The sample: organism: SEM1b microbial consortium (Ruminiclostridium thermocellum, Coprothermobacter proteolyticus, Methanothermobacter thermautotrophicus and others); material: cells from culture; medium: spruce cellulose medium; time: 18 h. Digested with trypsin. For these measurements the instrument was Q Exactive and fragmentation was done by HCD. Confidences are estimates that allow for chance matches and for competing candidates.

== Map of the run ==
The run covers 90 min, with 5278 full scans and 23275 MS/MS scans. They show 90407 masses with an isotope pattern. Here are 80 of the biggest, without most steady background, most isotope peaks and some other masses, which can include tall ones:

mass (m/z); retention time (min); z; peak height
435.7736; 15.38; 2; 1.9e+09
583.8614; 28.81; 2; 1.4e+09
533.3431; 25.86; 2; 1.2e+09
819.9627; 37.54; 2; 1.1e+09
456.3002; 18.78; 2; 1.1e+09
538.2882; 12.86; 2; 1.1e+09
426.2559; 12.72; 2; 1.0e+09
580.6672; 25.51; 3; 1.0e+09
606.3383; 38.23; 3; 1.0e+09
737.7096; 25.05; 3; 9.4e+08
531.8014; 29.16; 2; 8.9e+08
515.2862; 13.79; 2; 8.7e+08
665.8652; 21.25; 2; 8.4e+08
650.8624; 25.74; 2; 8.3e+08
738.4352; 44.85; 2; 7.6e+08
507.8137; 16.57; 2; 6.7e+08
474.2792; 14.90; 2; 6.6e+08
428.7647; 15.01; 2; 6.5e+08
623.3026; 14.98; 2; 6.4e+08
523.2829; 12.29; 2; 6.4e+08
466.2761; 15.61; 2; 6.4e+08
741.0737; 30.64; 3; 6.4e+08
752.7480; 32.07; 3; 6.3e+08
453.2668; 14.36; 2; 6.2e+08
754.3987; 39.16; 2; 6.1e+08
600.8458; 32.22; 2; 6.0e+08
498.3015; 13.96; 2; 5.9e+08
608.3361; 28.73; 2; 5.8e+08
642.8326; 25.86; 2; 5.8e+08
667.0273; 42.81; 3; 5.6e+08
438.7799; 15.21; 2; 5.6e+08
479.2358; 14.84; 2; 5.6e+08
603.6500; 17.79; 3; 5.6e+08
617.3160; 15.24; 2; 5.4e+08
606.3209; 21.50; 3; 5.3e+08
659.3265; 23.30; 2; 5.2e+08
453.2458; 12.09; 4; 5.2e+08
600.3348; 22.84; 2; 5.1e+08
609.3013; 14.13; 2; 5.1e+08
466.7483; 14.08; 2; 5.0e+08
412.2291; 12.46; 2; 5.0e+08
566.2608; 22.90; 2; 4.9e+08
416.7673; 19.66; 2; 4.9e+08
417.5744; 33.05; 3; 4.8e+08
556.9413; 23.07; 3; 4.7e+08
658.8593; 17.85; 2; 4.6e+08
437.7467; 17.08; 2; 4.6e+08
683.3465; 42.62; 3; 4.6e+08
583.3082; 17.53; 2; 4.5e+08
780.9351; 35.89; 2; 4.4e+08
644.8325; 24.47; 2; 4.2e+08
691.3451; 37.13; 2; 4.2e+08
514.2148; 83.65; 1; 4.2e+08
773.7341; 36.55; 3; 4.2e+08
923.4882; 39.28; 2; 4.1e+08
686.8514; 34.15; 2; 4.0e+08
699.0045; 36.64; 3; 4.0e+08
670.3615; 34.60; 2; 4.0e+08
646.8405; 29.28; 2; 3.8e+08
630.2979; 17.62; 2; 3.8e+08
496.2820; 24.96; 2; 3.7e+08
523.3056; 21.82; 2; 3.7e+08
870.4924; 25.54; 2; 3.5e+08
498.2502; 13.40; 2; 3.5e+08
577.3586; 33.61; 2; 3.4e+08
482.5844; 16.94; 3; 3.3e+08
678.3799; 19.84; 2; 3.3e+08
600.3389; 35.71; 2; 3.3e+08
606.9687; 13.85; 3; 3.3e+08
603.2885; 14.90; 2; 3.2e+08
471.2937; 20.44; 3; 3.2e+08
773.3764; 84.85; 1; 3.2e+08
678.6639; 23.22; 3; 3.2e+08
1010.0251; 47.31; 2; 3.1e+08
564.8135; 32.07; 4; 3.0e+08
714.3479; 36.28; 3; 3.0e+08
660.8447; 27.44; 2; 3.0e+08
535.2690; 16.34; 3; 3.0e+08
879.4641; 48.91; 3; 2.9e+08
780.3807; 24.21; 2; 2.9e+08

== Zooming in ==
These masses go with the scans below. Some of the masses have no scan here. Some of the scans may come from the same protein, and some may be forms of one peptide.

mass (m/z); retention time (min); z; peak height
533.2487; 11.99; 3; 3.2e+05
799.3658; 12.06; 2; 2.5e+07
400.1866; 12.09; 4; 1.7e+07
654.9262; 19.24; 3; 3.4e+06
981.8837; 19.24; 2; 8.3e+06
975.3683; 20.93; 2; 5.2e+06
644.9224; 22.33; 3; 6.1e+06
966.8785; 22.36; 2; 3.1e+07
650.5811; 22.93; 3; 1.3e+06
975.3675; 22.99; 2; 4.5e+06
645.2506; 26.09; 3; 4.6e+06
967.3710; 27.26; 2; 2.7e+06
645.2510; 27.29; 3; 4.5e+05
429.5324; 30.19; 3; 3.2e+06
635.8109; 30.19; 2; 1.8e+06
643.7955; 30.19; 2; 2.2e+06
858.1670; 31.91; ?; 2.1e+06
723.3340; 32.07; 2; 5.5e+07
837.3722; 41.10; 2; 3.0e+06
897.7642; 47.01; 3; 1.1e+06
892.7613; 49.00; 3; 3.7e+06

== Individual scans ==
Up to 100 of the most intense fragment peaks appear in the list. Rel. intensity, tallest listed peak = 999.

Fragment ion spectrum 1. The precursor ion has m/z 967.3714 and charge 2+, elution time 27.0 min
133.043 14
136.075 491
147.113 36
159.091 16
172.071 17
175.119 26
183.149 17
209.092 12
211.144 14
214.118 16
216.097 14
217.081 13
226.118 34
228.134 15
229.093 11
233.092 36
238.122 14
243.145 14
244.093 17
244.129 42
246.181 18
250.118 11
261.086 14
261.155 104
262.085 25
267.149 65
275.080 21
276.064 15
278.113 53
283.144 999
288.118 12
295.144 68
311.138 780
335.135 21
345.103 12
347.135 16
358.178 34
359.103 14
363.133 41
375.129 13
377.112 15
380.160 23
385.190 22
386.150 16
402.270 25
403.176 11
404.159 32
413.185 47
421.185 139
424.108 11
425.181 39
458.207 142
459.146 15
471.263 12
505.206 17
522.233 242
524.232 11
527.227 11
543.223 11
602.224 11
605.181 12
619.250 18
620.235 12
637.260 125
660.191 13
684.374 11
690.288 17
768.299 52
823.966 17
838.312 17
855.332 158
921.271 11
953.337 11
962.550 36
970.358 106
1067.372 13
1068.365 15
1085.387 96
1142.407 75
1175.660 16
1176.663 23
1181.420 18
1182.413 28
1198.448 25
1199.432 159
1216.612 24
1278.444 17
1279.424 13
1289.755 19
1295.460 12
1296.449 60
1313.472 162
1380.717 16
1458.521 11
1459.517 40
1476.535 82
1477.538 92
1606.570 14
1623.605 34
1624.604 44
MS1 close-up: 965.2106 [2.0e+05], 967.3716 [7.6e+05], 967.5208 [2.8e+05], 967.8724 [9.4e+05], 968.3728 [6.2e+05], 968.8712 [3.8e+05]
Ion assignments: 133.043 [Imm-C(cam)], 136.075 [Imm-Y], 147.113 [y1], 172.071 [int NG], 217.081 [int DT], 229.093 [int NGG], 243.145 [y2-H2O], 244.129 [y2-NH3], 250.118 [int YN-CO], 261.155 [y2], 262.085 [int TC(cam)], 267.149 [int FF-CO], 275.080 [int C(cam)N], 278.113 [int YN], 283.144 [a2], 295.144 [int FF], 311.138 [b2], 335.135 [int YNG], 345.103 [int GGN(deam)D], 359.103 [int DTC(cam)-H2O], 377.112 [int DTC(cam)], 403.176 [y3-H2O], 404.159 [y3-NH3], 421.185 [y3], 425.181 [int FYN], 458.207 [b3], 505.206 [y4-NH3], 522.233 [y4], 619.250 [y5-H2O], 620.235 [y5-NH3], 637.260 [y5], 768.299 [y6], 838.312 [y7-NH3], 855.332 [y7], 953.337 [y8-NH3], 970.358 [y8], 1067.372 [y9-H2O], 1068.365 [y9-NH3], 1085.387 [y9], 1142.407 [y10], 1181.420 [y11-H2O], 1199.432 [y11], 1295.460 [y12-H2O], 1296.449 [y12-NH3], 1313.472 [y12], 1458.521 [y13-H2O], 1459.517 [y13-NH3], 1476.535 [y13], 1477.538 [y13+i], 1606.570 [y14-NH3], 1623.605 [y14], 1624.604 [y14+i]
Call: YFFYNGGN(deam)DSMDTC(cam)NK
Certainty: 0.99

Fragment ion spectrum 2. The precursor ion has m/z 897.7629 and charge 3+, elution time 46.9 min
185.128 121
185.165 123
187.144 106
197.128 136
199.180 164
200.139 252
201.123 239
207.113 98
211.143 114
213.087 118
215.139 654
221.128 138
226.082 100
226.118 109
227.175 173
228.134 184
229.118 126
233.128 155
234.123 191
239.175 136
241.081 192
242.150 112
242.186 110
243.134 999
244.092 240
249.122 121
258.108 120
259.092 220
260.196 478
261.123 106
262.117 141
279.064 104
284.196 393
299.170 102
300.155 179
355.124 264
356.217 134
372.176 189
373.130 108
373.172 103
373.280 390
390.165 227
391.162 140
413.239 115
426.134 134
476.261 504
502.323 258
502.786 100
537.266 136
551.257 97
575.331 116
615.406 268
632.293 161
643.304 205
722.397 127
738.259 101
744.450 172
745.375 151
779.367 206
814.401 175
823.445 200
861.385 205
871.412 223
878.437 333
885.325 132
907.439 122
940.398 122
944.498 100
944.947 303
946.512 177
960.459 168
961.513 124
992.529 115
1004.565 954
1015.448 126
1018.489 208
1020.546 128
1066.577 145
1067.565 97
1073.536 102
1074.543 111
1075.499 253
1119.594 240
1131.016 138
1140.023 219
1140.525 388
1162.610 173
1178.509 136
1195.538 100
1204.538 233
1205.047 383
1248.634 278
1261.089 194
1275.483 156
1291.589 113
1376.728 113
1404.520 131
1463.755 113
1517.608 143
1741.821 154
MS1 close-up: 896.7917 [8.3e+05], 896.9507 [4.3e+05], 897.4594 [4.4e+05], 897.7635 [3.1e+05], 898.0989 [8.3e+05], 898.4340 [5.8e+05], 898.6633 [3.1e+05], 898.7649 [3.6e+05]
Ion assignments: 187.144 [y3(2+)], 242.186 [y2-H2O], 260.196 [y2], 284.196 [b3], 356.217 [int ILE], 372.176 [int LEE], 373.172 [int KED], 373.280 [y3], 390.165 [int PYE], 391.162 [int ENF], 413.239 [b4], 426.134 [int FDM(diox)], 502.323 [y4], 502.786 [y8(2+)], 615.406 [y5], 632.293 [int PYELE], 744.450 [y6], 745.375 [int PYELEL], 871.412 [y14(2+)], 944.947 [y15(2+)], 1004.565 [y8], 1018.489 [y16(2+)], 1075.499 [y17(2+)], 1119.594 [y9], 1131.016 [y18-H2O(2+)], 1140.023 [y18(2+)], 1140.525 [y18(2+)+i], 1195.538 [y19-H2O(2+)], 1204.538 [y19(2+)], 1205.047 [y19(2+)+i], 1248.634 [y10], 1261.089 [y20(2+)], 1376.728 [y11], 1463.755 [y12], 1741.821 [y14]
Call: GILEENFFDM(diox)SKEDPYELELLK
Certainty: 0.85
Lower-ranked matches: another sequence or form 0.15

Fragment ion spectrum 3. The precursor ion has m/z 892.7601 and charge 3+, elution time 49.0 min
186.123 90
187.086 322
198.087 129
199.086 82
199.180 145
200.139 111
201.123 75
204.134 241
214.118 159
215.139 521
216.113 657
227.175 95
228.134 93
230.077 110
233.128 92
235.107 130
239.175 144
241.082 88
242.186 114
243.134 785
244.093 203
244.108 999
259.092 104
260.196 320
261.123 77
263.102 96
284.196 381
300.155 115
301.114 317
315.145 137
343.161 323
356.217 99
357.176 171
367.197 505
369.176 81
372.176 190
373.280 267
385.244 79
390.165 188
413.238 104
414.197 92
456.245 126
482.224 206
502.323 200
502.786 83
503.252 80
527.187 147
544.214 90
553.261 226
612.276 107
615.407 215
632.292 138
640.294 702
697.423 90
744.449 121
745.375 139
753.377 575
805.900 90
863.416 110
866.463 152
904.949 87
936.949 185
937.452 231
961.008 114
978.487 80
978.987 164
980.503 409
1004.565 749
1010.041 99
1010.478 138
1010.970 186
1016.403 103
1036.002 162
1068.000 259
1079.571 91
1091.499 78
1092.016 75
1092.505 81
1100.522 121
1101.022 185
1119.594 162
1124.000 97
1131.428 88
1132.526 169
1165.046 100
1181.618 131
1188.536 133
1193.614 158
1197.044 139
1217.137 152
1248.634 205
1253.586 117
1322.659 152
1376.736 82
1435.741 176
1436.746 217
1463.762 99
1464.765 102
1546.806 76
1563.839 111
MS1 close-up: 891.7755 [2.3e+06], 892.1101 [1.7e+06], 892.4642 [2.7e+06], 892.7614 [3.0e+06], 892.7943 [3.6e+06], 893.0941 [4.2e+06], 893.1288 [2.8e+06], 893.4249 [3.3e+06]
Against scan 2, this peptide measures about 15.01 Da lighter. Recurring here: that scan's y5, y6, y8, y8(2+), y9, y10, y11 and y12. Moved by the same mass, divided by the ion's charge: scan 2's y17(2+) to 1068.000, y18(2+) to 1132.526, y19(2+) to 1197.044, y20(2+) to 1253.586.
Ion assignments: 242.186 [y2-H2O], 260.196 [y2], 284.196 [b3], 356.217 [int ILE], 372.176 [int LEE], 373.280 [y3], 385.244 [a4], 390.165 [int PYE], 413.238 [b4], 502.323 [y4], 502.786 [y8(2+)], 503.252 [int PYEL], 615.407 [y5], 632.292 [int PYELE], 744.449 [y6], 745.375 [int PYELEL], 805.900 [y13(2+)], 863.416 [y14(2+)], 904.949 [y15-CH4SO(2+)], 936.949 [y15(2+)], 937.452 [y15(2+)+i], 978.487 [y16-CH4SO(2+)], 978.987 [y16-CH4SO(2+)+i], 1004.565 [y8], 1010.478 [y16(2+)], 1036.002 [y17-CH4SO(2+)], 1068.000 [y17(2+)], 1100.522 [y18-CH4SO(2+)], 1101.022 [y18-CH4SO(2+)+i], 1119.594 [y9], 1124.000 [y18-NH3(2+)], 1132.526 [y18(2+)], 1165.046 [y19-CH4SO(2+)], 1188.536 [y19-NH3(2+)], 1197.044 [y19(2+)], 1248.634 [y10], 1253.586 [y20(2+)], 1376.736 [y11], 1463.762 [y12], 1464.765 [y12+i], 1546.806 [y13-CH4SO]
Call: GILEEN(deam)FFDM(ox)SKEDPYELELLK
Certainty: 0.98

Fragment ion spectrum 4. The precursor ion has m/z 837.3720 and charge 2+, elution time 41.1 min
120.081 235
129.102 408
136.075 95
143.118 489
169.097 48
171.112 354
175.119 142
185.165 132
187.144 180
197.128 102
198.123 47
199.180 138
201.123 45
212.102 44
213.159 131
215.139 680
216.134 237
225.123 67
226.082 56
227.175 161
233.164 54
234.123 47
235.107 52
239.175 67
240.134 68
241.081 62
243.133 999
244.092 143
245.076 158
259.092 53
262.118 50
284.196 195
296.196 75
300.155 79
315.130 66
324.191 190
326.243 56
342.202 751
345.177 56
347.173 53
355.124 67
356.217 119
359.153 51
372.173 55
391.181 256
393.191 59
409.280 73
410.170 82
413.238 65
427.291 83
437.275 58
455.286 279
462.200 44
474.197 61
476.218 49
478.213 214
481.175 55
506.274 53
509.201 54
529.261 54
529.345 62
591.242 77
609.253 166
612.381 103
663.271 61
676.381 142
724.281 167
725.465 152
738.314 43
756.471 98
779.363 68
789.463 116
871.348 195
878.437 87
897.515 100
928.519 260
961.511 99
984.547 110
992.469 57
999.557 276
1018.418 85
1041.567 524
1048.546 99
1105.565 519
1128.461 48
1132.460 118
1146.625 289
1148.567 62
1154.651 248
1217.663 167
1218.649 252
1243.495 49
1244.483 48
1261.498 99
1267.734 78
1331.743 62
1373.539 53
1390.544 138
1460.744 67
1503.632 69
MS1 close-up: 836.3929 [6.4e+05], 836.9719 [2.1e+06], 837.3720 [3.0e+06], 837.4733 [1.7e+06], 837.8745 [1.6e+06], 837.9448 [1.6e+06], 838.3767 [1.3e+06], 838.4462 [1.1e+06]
Relative to scan 2, the neutral mass is about 1017.54 Da lighter. Shared peaks include scan 2's b3 and b4. Shifted by that mass: scan 2's y14 to 724.281 (y6 here).
Ion assignments: 120.081 [Imm-F], 143.118 [a2], 171.112 [b2], 245.076 [y2-H2O], 284.196 [b3], 345.177 [int SKE], 347.173 [int MSK], 356.217 [int ILE], 372.173 [int LEE], 391.181 [y3], 410.170 [int FFD], 413.238 [b4], 462.200 [int DMSK], 476.218 [int MSKE], 478.213 [y4], 481.175 [int FDMS], 591.242 [y5-H2O], 609.253 [y5], 724.281 [y6], 871.348 [y7], 1018.418 [y8], 1132.460 [y9], 1243.495 [y10-H2O], 1244.483 [y10-NH3], 1261.498 [y10], 1390.544 [y11], 1503.632 [y12]
Call: GILEENFFDMSKED
Certainty: 0.99

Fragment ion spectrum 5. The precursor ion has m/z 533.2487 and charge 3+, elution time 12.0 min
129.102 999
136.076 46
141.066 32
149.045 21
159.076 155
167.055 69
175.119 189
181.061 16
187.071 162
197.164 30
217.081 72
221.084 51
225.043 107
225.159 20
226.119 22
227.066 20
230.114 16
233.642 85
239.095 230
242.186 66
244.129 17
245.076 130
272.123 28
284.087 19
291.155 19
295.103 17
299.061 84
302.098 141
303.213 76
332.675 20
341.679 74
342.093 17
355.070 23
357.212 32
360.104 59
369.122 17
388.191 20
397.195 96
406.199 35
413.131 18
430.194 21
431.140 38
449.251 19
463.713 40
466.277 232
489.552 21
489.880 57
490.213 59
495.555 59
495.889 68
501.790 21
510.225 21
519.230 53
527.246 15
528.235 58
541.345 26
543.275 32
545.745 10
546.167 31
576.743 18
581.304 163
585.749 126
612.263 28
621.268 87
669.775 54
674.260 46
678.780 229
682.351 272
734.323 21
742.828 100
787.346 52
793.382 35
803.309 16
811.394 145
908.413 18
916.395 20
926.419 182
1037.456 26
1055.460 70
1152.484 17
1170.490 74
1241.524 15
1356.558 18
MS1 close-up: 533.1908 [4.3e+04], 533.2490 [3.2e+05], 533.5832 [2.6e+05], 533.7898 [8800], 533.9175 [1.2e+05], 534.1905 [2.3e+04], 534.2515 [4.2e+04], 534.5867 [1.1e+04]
Ion assignments: 136.076 [Imm-Y], 159.076 [int DA-CO], 175.119 [y1], 187.071 [int DA], 217.081 [int TD], 225.159 [b2-NH3], 227.066 [int DE-H2O], 233.642 [y3(2+)], 242.186 [b2], 244.129 [int KD], 245.076 [int DE], 291.155 [y4(2+)], 302.098 [int DAD], 303.213 [y2], 332.675 [y5-H2O(2+)], 341.679 [y5(2+)], 342.093 [int DED-H2O], 357.212 [b3], 360.104 [int DED], 397.195 [y6-H2O(2+)], 406.199 [y6(2+)], 430.194 [int KDAD], 431.140 [int DADE], 449.251 [y3-NH3], 463.713 [y7(2+)], 466.277 [y3], 495.555 [y12(3+)], 495.889 [y12(3+)+i], 519.230 [y8-H2O(2+)], 527.246 [prec-H2O(3+)], 528.235 [y8(2+)], 543.275 [b5], 576.743 [y9-H2O(2+)], 581.304 [y4], 585.749 [y9(2+)], 612.263 [y10-H2O(2+)], 621.268 [y10(2+)], 669.775 [y11-H2O(2+)], 678.780 [y11(2+)], 682.351 [y5], 742.828 [y12(2+)], 787.346 [b7], 793.382 [y6-H2O], 811.394 [y6], 908.413 [y7-H2O], 916.395 [b8], 926.419 [y7], 1037.456 [y8-H2O], 1055.460 [y8], 1152.484 [y9-H2O], 1170.490 [y9], 1241.524 [y10], 1356.558 [y11]
Call: LKDADEDETDYKR
Certainty: 0.99

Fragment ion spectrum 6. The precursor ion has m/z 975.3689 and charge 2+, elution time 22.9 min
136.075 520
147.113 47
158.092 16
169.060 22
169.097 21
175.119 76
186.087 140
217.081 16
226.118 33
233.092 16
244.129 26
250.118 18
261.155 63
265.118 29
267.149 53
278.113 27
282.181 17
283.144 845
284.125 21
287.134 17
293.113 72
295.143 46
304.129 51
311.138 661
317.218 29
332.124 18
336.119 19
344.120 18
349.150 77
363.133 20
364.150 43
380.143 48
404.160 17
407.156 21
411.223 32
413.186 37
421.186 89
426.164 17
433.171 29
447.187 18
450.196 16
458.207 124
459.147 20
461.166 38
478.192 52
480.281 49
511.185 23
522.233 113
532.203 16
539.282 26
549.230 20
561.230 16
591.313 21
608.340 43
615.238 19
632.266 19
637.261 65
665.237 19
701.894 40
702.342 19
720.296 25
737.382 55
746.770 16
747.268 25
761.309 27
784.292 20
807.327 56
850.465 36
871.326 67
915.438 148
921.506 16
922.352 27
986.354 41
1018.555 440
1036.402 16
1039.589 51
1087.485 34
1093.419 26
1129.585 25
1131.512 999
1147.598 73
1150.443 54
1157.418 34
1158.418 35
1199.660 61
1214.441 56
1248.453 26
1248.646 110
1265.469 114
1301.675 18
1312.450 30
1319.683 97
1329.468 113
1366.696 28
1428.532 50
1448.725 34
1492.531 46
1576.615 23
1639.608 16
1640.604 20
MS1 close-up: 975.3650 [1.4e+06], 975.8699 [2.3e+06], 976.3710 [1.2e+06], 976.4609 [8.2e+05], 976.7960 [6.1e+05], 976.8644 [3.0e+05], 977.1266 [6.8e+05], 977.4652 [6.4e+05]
Compared with scan 1, the neutral mass is about 16.00 Da heavier. Recurring here: that scan's b2, b3, y1, y2, y3, y4 and y5. Moved by the same mass: that scan's y6 to 784.292, y7 to 871.326, y8 to 986.354, y12 to 1329.468, y13 to 1492.531.
Ion assignments: 136.075 [Imm-Y], 147.113 [y1], 217.081 [int DT], 244.129 [y2-NH3], 261.155 [y2], 267.149 [int FF-CO], 283.144 [a2], 295.143 [int FF], 311.138 [b2], 336.119 [int YN(deam)G], 344.120 [int N(deam)GGN], 404.160 [y3-NH3], 421.186 [y3], 426.164 [int FYN(deam)], 458.207 [b3], 522.233 [y4], 637.261 [y5], 665.237 [y12(2+)], 720.296 [y6-CH4SO], 746.770 [y13(2+)], 747.268 [y13(2+)+i], 784.292 [y6], 807.327 [y7-CH4SO], 871.326 [y7], 922.352 [y8-CH4SO], 986.354 [y8], 1036.402 [y9-CH4SO], 1093.419 [y10-CH4SO], 1150.443 [y11-CH4SO], 1157.418 [y10], 1158.418 [y10+i], 1214.441 [y11], 1265.469 [y12-CH4SO], 1312.450 [y12-NH3], 1329.468 [y12], 1428.532 [y13-CH4SO], 1492.531 [y13], 1639.608 [y14], 1640.604 [y14+i]
Call: YFFYN(deam)GGNDSM(ox)DTC(cam)NK
Certainty: 0.99

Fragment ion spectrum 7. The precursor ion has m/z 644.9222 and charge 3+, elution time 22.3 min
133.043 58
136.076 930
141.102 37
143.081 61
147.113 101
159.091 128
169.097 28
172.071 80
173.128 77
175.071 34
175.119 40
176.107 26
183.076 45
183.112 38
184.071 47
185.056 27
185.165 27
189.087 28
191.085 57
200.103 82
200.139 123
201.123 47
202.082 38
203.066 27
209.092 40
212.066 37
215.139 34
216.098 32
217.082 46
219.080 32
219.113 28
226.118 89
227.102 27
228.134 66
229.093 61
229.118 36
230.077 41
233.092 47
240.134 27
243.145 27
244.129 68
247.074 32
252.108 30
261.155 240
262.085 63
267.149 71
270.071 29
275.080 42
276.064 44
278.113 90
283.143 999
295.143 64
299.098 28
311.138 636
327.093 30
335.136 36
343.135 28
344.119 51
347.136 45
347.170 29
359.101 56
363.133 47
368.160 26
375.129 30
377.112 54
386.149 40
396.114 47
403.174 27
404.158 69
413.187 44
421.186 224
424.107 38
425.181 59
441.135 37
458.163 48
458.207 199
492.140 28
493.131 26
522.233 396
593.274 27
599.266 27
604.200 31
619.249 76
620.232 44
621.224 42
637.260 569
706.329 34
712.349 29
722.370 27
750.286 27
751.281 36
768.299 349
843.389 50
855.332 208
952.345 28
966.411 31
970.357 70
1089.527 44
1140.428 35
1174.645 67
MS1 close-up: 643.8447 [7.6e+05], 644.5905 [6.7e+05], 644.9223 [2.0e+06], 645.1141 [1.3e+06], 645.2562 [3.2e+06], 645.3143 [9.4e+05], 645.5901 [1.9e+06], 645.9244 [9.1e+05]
Relative to scan 1, the neutral mass is about 0.98 Da lighter. Shared peaks include that scan's y1, y2, y3, y4, y5, y6, y7 and y8.
Ion assignments: 133.043 [Imm-C(cam)], 136.076 [Imm-Y], 147.113 [y1], 172.071 [int NG], 175.071 [int DS-CO], 185.056 [int DS-H2O], 189.087 [int DT-CO], 191.085 [int SM-CO], 202.082 [int ND-CO], 203.066 [int DS], 217.082 [int DT], 219.080 [int SM], 229.093 [int NGG], 230.077 [int ND], 243.145 [y2-H2O], 244.129 [y2-NH3], 247.074 [int MD], 261.155 [y2], 262.085 [int TC(cam)], 267.149 [int FF-CO], 275.080 [int C(cam)N], 278.113 [int YN], 283.143 [a2], 295.143 [int FF], 311.138 [b2], 335.136 [int YNG], 343.135 [int NGGN], 344.119 [int GGND], 359.101 [int DTC(cam)-H2O], 377.112 [int DTC(cam)], 403.174 [y3-H2O], 404.158 [y3-NH3], 421.186 [y3], 425.181 [int FYN], 458.207 [b3], 522.233 [y4], 619.249 [y5-H2O], 620.232 [y5-NH3], 637.260 [y5], 750.286 [y6-H2O], 751.281 [y6-NH3], 768.299 [y6], 855.332 [y7], 952.345 [y8-H2O], 970.357 [y8]
Call: YFFYNGGNDSMDTC(cam)NK
Certainty: 0.99

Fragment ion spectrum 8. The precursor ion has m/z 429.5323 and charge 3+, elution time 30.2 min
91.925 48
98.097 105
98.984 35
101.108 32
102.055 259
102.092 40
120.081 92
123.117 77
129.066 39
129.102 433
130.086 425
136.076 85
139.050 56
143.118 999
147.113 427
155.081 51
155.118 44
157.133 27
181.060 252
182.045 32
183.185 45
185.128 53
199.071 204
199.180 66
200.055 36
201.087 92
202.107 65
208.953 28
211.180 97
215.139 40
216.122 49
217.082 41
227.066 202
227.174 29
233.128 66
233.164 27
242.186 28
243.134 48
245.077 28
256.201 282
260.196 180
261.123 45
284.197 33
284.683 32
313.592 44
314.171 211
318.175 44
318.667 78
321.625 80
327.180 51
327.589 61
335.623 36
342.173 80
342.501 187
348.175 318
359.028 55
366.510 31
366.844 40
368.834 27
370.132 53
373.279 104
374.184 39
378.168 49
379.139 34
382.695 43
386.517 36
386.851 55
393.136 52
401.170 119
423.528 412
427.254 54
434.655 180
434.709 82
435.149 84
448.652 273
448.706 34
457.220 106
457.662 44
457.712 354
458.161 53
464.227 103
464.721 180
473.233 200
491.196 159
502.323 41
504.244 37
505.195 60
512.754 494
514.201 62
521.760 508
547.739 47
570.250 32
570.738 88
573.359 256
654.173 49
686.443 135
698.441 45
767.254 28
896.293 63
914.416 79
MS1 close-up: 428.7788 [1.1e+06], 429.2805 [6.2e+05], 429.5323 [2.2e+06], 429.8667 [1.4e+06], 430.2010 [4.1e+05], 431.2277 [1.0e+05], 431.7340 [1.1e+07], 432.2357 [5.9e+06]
Against scan 2, this peptide measures about 1404.69 Da lighter. The peaks in common include scan 2's y2, y3 and y4.
Ion assignments: 101.108 [Imm-K], 102.055 [a1], 129.102 [y1-H2O], 130.086 [y1-NH3], 136.076 [Imm-Y], 147.113 [y1], 217.082 [a2], 227.066 [b2-H2O], 242.186 [y2-H2O], 245.077 [b2], 260.196 [y2], 348.175 [y8(3+)], 373.279 [y3], 382.695 [y6-H2O(2+)], 386.517 [y9(3+)], 423.528 [prec-H2O(3+)], 464.227 [y7-H2O(2+)], 464.721 [y7-NH3(2+)], 473.233 [y7(2+)], 502.323 [y4], 505.195 [b4], 512.754 [y8-H2O(2+)], 521.760 [y8(2+)], 654.173 [b5-H2O], 767.254 [b6-H2O], 896.293 [b7-H2O]
Call: EDPYELELLK with a calcium ion in place of two protons (+37.947 Da) (unlocalised)
Certainty: 0.90

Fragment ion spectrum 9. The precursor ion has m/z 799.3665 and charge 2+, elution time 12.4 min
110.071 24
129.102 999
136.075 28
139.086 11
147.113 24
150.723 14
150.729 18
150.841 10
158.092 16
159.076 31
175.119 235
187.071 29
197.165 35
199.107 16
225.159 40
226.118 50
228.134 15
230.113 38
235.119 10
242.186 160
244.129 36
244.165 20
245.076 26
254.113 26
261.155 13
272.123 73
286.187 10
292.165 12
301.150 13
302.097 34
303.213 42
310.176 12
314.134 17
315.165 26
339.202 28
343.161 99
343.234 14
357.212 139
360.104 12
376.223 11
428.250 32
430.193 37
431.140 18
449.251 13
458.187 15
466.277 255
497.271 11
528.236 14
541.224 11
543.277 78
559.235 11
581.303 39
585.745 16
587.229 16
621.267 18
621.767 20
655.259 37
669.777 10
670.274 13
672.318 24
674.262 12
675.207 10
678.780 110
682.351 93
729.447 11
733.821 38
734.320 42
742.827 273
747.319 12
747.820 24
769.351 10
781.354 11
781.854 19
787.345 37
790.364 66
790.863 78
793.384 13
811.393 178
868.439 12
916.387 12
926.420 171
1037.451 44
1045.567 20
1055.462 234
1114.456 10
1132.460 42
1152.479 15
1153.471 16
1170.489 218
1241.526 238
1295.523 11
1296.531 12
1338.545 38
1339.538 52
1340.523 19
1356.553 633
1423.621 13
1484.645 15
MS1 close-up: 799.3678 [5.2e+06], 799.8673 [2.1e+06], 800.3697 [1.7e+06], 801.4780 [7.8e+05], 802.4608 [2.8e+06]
Same neutral mass as scan 5, in a different charge state and at about the same time. Shared peaks include that scan's y8(2+), y9, y9(2+), y10, y10(2+), y11, y11(2+) and y12(2+).
Ion assignments: 136.075 [Imm-Y], 158.092 [y1-NH3], 159.076 [int DA-CO], 175.119 [y1], 187.071 [int DA], 225.159 [b2-NH3], 242.186 [b2], 244.129 [int KD], 245.076 [int DE], 286.187 [y2-NH3], 292.165 [int YK], 302.097 [int DAD], 303.213 [y2], 315.165 [int KDA], 339.202 [b3-H2O], 357.212 [b3], 360.104 [int DED], 428.250 [b4], 430.193 [int KDAD], 431.140 [int DADE], 449.251 [y3-NH3], 466.277 [y3], 528.236 [y8(2+)], 543.277 [b5], 581.303 [y4], 585.745 [y9(2+)], 621.267 [y10(2+)], 621.767 [y10(2+)+i], 669.777 [y11-H2O(2+)], 670.274 [y11-H2O(2+)+i], 672.318 [b6], 678.780 [y11(2+)], 682.351 [y5], 733.821 [y12-H2O(2+)], 734.320 [y12-NH3(2+)], 742.827 [y12(2+)], 787.345 [b7], 790.364 [prec-H2O(2+)], 790.863 [prec-NH3(2+)], 793.384 [y6-H2O], 811.393 [y6], 916.387 [b8], 926.420 [y7], 1037.451 [y8-H2O], 1055.462 [y8], 1114.456 [b10-H2O], 1132.460 [b10], 1152.479 [y9-H2O], 1153.471 [y9-NH3], 1170.489 [y9], 1241.526 [y10], 1295.523 [b11], 1296.531 [b11+i], 1338.545 [y11-H2O], 1339.538 [y11-NH3], 1356.553 [y11], 1423.621 [b12], 1484.645 [y12]
Call: LKDADEDETDYKR
Certainty: 0.99

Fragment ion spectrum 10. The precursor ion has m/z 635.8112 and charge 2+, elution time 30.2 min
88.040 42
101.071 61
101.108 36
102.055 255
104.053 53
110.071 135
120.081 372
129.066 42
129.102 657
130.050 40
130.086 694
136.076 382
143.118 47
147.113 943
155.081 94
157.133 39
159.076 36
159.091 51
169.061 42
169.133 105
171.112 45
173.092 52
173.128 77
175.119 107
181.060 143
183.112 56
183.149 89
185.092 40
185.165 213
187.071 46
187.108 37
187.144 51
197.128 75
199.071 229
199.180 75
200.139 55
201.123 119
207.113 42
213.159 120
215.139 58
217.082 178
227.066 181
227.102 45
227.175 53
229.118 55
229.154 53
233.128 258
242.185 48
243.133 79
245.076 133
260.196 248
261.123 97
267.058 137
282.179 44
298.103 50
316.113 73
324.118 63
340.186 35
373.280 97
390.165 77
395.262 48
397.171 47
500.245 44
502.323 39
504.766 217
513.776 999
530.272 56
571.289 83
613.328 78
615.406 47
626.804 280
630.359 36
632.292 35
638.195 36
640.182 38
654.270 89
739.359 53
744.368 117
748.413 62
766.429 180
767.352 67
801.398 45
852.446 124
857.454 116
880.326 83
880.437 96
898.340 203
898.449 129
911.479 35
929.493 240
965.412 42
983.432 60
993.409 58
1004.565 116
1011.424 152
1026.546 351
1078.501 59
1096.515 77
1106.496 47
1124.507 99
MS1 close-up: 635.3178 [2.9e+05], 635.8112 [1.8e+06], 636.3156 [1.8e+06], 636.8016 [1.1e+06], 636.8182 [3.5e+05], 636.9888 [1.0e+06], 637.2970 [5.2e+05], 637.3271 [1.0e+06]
Relative to scan 8, the neutral mass is about 15.97 Da lighter. Recurring here: that scan's b2, y1, y2, y3 and y4. Shifted by that mass, divided by the ion's charge: that scan's y8(2+) to 513.776.
Ion assignments: 88.040 [Imm-D], 101.108 [Imm-K], 102.055 [a1], 129.102 [y1-H2O], 130.086 [y1-NH3], 136.076 [Imm-Y], 147.113 [y1], 199.180 [int LL-CO], 215.139 [int LE-CO], 217.082 [a2], 227.066 [b2-H2O], 227.175 [int LL], 233.128 [int PY-CO], 242.185 [y2-H2O], 243.133 [int LE], 245.076 [b2], 260.196 [y2], 261.123 [int PY], 324.118 [b3-H2O], 373.280 [y3], 502.323 [y4], 504.766 [y8-H2O(2+)], 513.776 [y8(2+)], 571.289 [y9(2+)], 615.406 [y5], 626.804 [prec-H2O(2+)], 654.270 [int PYE(na)LE], 748.413 [y6-H2O], 766.429 [y6], 767.352 [int PYE(na)LEL], 880.326 [b7-H2O], 898.340 [b7], 911.479 [y7-H2O], 929.493 [y7], 983.432 [a8], 993.409 [b8-H2O], 1011.424 [b8], 1026.546 [y8], 1096.515 [a9], 1106.496 [b9-H2O], 1124.507 [b9]
Call: EDPYELELLK, carrying a sodium ion in place of a proton (+21.982 Da) at an undetermined site
Certainty: 0.90

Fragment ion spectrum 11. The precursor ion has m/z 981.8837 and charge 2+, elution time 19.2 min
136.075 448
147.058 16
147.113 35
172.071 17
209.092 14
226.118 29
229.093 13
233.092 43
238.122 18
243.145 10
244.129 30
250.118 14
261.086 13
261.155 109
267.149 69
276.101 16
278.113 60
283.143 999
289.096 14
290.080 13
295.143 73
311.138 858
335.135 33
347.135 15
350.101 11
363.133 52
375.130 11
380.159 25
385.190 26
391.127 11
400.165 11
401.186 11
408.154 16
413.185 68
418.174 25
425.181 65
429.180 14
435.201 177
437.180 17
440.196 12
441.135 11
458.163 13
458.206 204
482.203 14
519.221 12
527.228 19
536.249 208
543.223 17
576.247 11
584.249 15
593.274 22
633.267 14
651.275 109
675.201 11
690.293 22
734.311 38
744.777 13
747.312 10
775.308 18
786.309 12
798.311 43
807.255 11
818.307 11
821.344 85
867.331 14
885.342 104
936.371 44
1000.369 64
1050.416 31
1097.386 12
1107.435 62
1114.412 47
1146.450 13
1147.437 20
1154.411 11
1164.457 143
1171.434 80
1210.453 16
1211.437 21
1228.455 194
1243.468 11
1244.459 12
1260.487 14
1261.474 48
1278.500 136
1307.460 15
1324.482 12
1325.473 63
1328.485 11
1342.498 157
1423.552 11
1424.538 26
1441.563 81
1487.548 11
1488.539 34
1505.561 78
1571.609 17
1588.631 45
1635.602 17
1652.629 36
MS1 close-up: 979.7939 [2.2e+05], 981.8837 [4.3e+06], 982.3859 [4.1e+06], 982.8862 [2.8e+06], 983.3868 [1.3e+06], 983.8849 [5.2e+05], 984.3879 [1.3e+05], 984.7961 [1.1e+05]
Relative to scan 6, the neutral mass is about 13.03 Da heavier. The peaks in common include that scan's b2, b3, y1 and y2. Shifted by that mass: scan 6's y12 to 1342.498, y13 to 1505.561, y14 to 1652.629.
Ion assignments: 136.075 [Imm-Y], 147.113 [y1], 172.071 [int NG], 229.093 [int NGG], 243.145 [y2-H2O], 244.129 [y2-NH3], 250.118 [int YN-CO], 261.155 [y2], 267.149 [int FF-CO], 276.101 [int TC(pam)], 278.113 [int YN], 283.143 [a2], 289.096 [int C(pam)N], 295.143 [int FF], 311.138 [b2], 335.135 [int YNG], 350.101 [int DSM(ox)], 391.127 [int DTC(pam)], 418.174 [y3-NH3], 425.181 [int FYN], 435.201 [y3], 440.196 [b3-H2O], 458.206 [b3], 482.203 [int FYNG], 519.221 [y4-NH3], 536.249 [y4], 633.267 [y5-H2O], 651.275 [y5], 734.311 [y6-CH4SO], 744.777 [y13-NH3(2+)], 775.308 [b6-NH3], 798.311 [y6], 818.307 [y14-NH3(2+)], 821.344 [y7-CH4SO], 867.331 [y7-H2O], 885.342 [y7], 936.371 [y8-CH4SO], 1000.369 [y8], 1050.416 [y9-CH4SO], 1097.386 [y9-NH3], 1107.435 [y10-CH4SO], 1114.412 [y9], 1147.437 [b10-H2O], 1154.411 [y10-NH3], 1164.457 [y11-CH4SO], 1171.434 [y10], 1210.453 [y11-H2O], 1211.437 [y11-NH3], 1228.455 [y11], 1278.500 [y12-CH4SO], 1324.482 [y12-H2O], 1325.473 [y12-NH3], 1342.498 [y12], 1441.563 [y13-CH4SO], 1487.548 [y13-H2O], 1488.539 [y13-NH3], 1505.561 [y13], 1588.631 [y14-CH4SO], 1635.602 [y14-NH3], 1652.629 [y14]
Call: YFFYNGGNDSM(ox)DTC(pam)NK
Certainty: 0.90

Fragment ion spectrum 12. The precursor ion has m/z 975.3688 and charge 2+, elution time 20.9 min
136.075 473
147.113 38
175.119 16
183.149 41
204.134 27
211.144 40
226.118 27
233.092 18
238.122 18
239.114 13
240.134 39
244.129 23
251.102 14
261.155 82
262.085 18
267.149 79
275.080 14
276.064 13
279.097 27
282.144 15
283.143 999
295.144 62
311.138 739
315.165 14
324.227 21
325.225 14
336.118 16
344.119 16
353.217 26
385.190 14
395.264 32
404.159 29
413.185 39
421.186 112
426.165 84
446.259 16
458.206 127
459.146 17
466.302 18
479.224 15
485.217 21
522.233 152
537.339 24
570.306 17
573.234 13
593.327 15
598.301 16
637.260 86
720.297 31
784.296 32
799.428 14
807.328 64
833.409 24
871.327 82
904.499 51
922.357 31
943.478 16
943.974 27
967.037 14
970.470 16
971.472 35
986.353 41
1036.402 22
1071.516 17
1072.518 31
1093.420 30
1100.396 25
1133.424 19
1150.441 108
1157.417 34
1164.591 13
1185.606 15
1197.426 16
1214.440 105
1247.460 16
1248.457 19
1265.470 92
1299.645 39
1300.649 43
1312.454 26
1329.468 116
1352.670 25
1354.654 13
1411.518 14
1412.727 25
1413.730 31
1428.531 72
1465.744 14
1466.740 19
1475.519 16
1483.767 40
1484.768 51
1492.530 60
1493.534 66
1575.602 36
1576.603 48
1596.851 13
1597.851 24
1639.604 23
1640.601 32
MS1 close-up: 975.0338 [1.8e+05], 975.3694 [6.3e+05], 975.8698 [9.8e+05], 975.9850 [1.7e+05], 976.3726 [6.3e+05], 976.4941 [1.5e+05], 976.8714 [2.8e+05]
The same precursor as scan 6, but 2 min earlier. Shared peaks include scan 6's y6, y7, y8, y10, y11, y12, y13 and y14.
Ion assignments: 136.075 [Imm-Y], 147.113 [y1], 244.129 [y2-NH3], 251.102 [int YN(deam)-CO], 261.155 [y2], 262.085 [int TC(cam)], 267.149 [int FF-CO], 275.080 [int C(cam)N], 279.097 [int YN(deam)], 283.143 [a2], 295.144 [int FF], 311.138 [b2], 336.118 [int YN(deam)G], 344.119 [int N(deam)GGN], 404.159 [y3-NH3], 421.186 [y3], 426.165 [int FYN(deam)], 458.206 [b3], 522.233 [y4], 573.234 [int FFYN(deam)], 637.260 [y5], 720.297 [y6-CH4SO], 784.296 [y6], 807.328 [y7-CH4SO], 871.327 [y7], 922.357 [y8-CH4SO], 986.353 [y8], 1036.402 [y9-CH4SO], 1093.420 [y10-CH4SO], 1100.396 [y9], 1150.441 [y11-CH4SO], 1157.417 [y10], 1214.440 [y11], 1265.470 [y12-CH4SO], 1329.468 [y12], 1428.531 [y13-CH4SO], 1492.530 [y13], 1493.534 [y13+i], 1575.602 [y14-CH4SO], 1576.603 [y14-CH4SO+i], 1639.604 [y14], 1640.601 [y14+i]
Call: YFFYN(deam)GGNDSM(ox)DTC(cam)NK
Certainty: 0.99

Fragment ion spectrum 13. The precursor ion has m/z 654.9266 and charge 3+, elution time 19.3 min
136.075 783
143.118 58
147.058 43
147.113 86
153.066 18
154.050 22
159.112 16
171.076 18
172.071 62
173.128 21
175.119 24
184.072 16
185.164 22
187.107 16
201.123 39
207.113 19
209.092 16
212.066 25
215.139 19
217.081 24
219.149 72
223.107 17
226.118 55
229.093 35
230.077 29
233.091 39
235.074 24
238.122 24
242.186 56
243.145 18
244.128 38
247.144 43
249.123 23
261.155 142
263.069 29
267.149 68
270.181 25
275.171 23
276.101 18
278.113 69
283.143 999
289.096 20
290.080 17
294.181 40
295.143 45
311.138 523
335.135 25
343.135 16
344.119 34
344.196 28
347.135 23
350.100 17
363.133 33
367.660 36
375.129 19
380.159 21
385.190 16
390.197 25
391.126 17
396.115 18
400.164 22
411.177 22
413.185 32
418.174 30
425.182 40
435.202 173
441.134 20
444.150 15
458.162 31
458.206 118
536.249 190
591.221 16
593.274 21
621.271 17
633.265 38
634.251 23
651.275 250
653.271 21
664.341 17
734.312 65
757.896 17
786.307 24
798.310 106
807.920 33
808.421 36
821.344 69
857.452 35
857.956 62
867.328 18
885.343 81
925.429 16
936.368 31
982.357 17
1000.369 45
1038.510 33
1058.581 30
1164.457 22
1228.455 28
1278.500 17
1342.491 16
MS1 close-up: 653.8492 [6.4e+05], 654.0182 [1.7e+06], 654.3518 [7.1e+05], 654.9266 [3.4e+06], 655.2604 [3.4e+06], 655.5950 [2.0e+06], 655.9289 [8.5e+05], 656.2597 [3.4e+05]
The same neutral mass as scan 11, at another charge and at about the same time. Shared peaks include scan 11's y3, y4, y5, y6, y7, y8, y11 and y12.
Ion assignments: 136.075 [Imm-Y], 147.113 [y1], 172.071 [int NG], 217.081 [int DT], 229.093 [int NGG], 230.077 [int ND], 235.074 [int SM(ox)], 243.145 [y2-H2O], 244.128 [y2-NH3], 261.155 [y2], 263.069 [int M(ox)D], 267.149 [int FF-CO], 276.101 [int TC(pam)], 278.113 [int YN], 283.143 [a2], 289.096 [int C(pam)N], 295.143 [int FF], 311.138 [b2], 335.135 [int YNG], 343.135 [int NGGN], 344.119 [int GGND], 350.100 [int DSM(ox)], 391.126 [int DTC(pam)], 418.174 [y3-NH3], 425.182 [int FYN], 435.202 [y3], 458.206 [b3], 536.249 [y4], 593.274 [a4], 621.271 [b4], 633.265 [y5-H2O], 634.251 [y5-NH3], 651.275 [y5], 734.312 [y6-CH4SO], 798.310 [y6], 821.344 [y7-CH4SO], 867.328 [y7-H2O], 885.343 [y7], 936.368 [y8-CH4SO], 982.357 [y8-H2O], 1000.369 [y8], 1164.457 [y11-CH4SO], 1228.455 [y11], 1278.500 [y12-CH4SO], 1342.491 [y12]
Call: YFFYNGGNDSM(ox)DTC(pam)NK
Certainty: 0.90

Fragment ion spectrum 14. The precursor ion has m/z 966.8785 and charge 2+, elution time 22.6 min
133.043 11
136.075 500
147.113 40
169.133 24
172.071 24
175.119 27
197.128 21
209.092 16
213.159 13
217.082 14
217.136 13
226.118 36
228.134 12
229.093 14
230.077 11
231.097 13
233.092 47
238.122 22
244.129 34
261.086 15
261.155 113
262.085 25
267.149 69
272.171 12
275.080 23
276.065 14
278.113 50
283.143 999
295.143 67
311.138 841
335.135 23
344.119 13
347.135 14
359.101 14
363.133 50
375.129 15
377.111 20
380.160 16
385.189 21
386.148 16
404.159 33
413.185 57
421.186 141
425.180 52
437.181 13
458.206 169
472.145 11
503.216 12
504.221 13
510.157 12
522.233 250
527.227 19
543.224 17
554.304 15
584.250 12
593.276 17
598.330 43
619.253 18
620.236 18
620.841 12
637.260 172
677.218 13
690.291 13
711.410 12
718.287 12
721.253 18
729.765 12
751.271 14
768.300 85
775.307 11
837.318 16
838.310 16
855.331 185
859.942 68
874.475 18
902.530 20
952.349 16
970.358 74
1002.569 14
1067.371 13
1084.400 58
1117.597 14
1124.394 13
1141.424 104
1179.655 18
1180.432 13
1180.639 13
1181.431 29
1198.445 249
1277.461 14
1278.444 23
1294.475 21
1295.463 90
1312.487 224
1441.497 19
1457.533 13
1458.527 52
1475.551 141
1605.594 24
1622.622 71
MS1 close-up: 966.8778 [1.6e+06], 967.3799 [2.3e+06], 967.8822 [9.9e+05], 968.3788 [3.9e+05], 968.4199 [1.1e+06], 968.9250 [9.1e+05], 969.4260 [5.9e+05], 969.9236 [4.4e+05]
Same neutral mass as scan 7, at another charge and at about the same time. Recurring here: that scan's y1, y2, y3, y4, y5, y6, y7 and y8.
Ion assignments: 133.043 [Imm-C(cam)], 136.075 [Imm-Y], 147.113 [y1], 172.071 [int NG], 217.082 [int DT], 229.093 [int NGG], 230.077 [int ND], 244.129 [y2-NH3], 261.155 [y2], 262.085 [int TC(cam)], 267.149 [int FF-CO], 275.080 [int C(cam)N], 278.113 [int YN], 283.143 [a2], 295.143 [int FF], 311.138 [b2], 335.135 [int YNG], 344.119 [int GGND], 359.101 [int DTC(cam)-H2O], 377.111 [int DTC(cam)], 404.159 [y3-NH3], 421.186 [y3], 425.180 [int FYN], 458.206 [b3], 504.221 [y4-H2O], 522.233 [y4], 619.253 [y5-H2O], 620.236 [y5-NH3], 637.260 [y5], 718.287 [b5-NH3], 729.765 [y13-NH3(2+)], 751.271 [y6-NH3], 768.300 [y6], 775.307 [b6-NH3], 837.318 [y7-H2O], 838.310 [y7-NH3], 855.331 [y7], 952.349 [y8-H2O], 970.358 [y8], 1067.371 [y9-NH3], 1084.400 [y9], 1124.394 [y10-NH3], 1141.424 [y10], 1180.432 [y11-H2O], 1198.445 [y11], 1294.475 [y12-H2O], 1295.463 [y12-NH3], 1312.487 [y12], 1457.533 [y13-H2O], 1458.527 [y13-NH3], 1475.551 [y13], 1605.594 [y14-NH3], 1622.622 [y14]
Call: YFFYNGGNDSMDTC(cam)NK
Certainty: 0.99

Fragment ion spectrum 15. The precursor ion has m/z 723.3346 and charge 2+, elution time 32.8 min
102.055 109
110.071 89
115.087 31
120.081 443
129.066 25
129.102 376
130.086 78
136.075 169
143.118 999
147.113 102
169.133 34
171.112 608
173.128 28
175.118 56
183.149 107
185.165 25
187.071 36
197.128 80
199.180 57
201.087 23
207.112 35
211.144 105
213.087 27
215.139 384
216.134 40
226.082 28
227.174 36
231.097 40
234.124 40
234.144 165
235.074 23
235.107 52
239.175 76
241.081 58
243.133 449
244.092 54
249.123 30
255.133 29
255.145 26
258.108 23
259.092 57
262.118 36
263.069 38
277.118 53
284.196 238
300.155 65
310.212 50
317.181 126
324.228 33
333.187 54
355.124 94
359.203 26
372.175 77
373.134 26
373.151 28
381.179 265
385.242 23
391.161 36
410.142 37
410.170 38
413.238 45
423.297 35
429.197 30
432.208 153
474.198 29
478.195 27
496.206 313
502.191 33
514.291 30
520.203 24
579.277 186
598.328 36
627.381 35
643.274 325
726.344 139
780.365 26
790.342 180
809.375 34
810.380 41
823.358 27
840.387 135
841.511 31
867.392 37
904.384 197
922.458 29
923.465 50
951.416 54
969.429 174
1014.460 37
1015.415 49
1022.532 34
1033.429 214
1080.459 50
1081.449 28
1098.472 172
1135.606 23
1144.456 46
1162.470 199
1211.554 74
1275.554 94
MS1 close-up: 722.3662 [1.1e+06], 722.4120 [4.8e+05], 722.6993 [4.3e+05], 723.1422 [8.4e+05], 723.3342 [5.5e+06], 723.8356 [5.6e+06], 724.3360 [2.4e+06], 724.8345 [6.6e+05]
Relative to scan 4, this peptide measures about 228.07 Da lighter. Recurring here: that scan's b2, b3 and b4. Moved by the same mass: that scan's y5 to 381.179 (y3 here), y6 to 496.206 (y4 here), y7 to 643.274 (y5 here), y8 to 790.342 (y6 here), y9 to 904.384 (y7 here).
Ion assignments: 102.055 [Imm-E], 120.081 [Imm-F], 129.102 [y1-H2O], 130.086 [y1-NH3], 143.118 [a2], 147.113 [y1], 171.112 [b2], 199.180 [int IL-CO], 215.139 [int LE-CO], 216.134 [y2-H2O], 226.082 [int EN-H2O], 227.174 [int IL], 231.097 [int EE-CO], 234.124 [int NF-CO], 234.144 [y2], 235.074 [int M(ox)S], 241.081 [int EE-H2O], 243.133 [int LE], 244.092 [int EN], 259.092 [int EE], 262.118 [int NF], 263.069 [int DM(ox)], 284.196 [b3], 317.181 [y3-CH4SO], 355.124 [int EEN-H2O], 372.175 [int LEE], 373.134 [int EEN], 373.151 [int ENF-H2O], 381.179 [y3], 385.242 [a4], 391.161 [int ENF], 410.170 [int FFD], 413.238 [b4], 432.208 [y4-CH4SO], 478.195 [y4-H2O], 496.206 [y4], 520.203 [int EENF], 579.277 [y5-CH4SO], 643.274 [y5], 726.344 [y6-CH4SO], 790.342 [y6], 840.387 [y7-CH4SO], 904.384 [y7], 969.429 [y8-CH4SO], 1015.415 [y8-H2O], 1033.429 [y8], 1098.472 [y9-CH4SO], 1144.456 [y9-H2O], 1162.470 [y9], 1211.554 [y10-CH4SO], 1275.554 [y10]
Call: GILEENFFDM(ox)SK
Certainty: 0.99

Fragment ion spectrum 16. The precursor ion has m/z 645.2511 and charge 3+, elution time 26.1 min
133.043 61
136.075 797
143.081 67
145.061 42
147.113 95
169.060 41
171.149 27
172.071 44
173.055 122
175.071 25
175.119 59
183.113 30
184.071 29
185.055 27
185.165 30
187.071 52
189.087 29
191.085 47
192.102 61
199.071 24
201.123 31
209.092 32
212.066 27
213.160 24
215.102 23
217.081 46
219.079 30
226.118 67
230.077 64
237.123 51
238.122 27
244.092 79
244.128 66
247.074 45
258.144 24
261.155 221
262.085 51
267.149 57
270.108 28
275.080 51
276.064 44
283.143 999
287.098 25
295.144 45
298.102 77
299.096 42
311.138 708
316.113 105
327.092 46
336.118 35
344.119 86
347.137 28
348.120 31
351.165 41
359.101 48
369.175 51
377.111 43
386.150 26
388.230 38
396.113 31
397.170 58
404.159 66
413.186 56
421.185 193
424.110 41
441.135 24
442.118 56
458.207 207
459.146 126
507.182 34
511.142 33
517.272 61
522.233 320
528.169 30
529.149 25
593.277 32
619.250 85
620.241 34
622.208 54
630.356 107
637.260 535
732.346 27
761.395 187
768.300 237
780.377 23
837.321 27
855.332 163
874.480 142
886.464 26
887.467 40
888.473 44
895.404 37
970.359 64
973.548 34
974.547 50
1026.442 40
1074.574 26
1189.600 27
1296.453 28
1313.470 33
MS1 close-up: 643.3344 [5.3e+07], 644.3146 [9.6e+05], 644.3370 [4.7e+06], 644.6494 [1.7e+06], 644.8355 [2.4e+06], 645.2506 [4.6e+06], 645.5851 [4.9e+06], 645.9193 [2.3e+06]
The same neutral mass as scan 1, at another charge. A modification may sit on another residue here, which would move the fragments between the two sites. The peaks in common include scan 1's y2, y3, y4, y5, y6, y7, y8 and y12.
Ion assignments: 133.043 [Imm-C(cam)], 136.075 [Imm-Y], 145.061 [int N(deam)G-CO], 147.113 [y1], 172.071 [int GN], 173.055 [int N(deam)G], 189.087 [int DT-CO], 191.085 [int SM-CO], 199.071 [int DT-H2O], 217.081 [int DT], 219.079 [int SM], 230.077 [int ND], 244.128 [y2-NH3], 247.074 [int MD], 261.155 [y2], 262.085 [int TC(cam)], 267.149 [int FF-CO], 275.080 [int C(cam)N], 283.143 [a2], 287.098 [int GND], 295.144 [int FF], 311.138 [b2], 336.118 [int YN(deam)G], 344.119 [int N(deam)GGN], 348.120 [int MDT], 359.101 [int DTC(cam)-H2O], 377.111 [int DTC(cam)], 404.159 [y3-NH3], 421.185 [y3], 458.207 [b3], 522.233 [y4], 619.250 [y5-H2O], 637.260 [y5], 768.300 [y6], 837.321 [y7-H2O], 855.332 [y7], 970.359 [y8], 1296.453 [y12-NH3], 1313.470 [y12]
Call: YFFYN(deam)GGNDSMDTC(cam)NK
Certainty: 0.80
Lower-ranked matches: YFFYNGGN(deam)DSMDTC(cam)NK 0.10

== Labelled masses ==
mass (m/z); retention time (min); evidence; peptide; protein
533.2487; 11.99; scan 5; LKDADEDETDYKR; pfp
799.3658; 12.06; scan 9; LKDADEDETDYKR; pfp
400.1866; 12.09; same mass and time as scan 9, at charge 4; LKDADEDETDYKR; pfp
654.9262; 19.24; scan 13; YFFYNGGNDSM(ox)DTC(pam)NK; pfp
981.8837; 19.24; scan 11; YFFYNGGNDSM(ox)DTC(pam)NK; pfp
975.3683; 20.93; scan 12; YFFYN(deam)GGNDSM(ox)DTC(cam)NK; pfp
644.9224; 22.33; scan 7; YFFYNGGNDSMDTC(cam)NK; pfp
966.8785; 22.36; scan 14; YFFYNGGNDSMDTC(cam)NK; pfp
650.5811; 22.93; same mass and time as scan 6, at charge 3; YFFYN(deam)GGNDSM(ox)DTC(cam)NK; pfp
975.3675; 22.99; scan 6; YFFYN(deam)GGNDSM(ox)DTC(cam)NK; pfp
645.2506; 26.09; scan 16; YFFYN(deam)GGNDSMDTC(cam)NK (uncertain); pfp
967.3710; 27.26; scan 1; YFFYNGGN(deam)DSMDTC(cam)NK; pfp
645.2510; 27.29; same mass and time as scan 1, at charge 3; YFFYNGGN(deam)DSMDTC(cam)NK; pfp
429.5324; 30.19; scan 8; EDPYELELLK and a calcium ion in place of two protons (+37.947 Da), position not fixed by the fragments; pfp
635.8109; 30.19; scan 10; EDPYELELLK plus a sodium ion in place of a proton (+21.982 Da), site not determined; pfp
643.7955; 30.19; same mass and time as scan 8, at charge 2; EDPYELELLK + a calcium ion in place of two protons (+37.947 Da) (site open); pfp
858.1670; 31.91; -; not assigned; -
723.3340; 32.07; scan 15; GILEENFFDM(ox)SK; pfp
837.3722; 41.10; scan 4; GILEENFFDMSKED; pfp
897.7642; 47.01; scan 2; GILEENFFDM(diox)SKEDPYELELLK; pfp
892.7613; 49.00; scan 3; GILEEN(deam)FFDM(ox)SKEDPYELELLK; pfp

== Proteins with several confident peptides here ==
- Scans 1, 2, 3, 4, 5, 6, 7, 8, 9, 10, 11, 12, 13, 14, 15 and 16: 6 peptides of Pyrophosphate--fructose 6-phosphate 1-phosphotransferase (pfp, A3DCA6, Acetivibrio thermocellus). These scans cover residues 49-70, 84-96 and 108-123 of its 415 residues.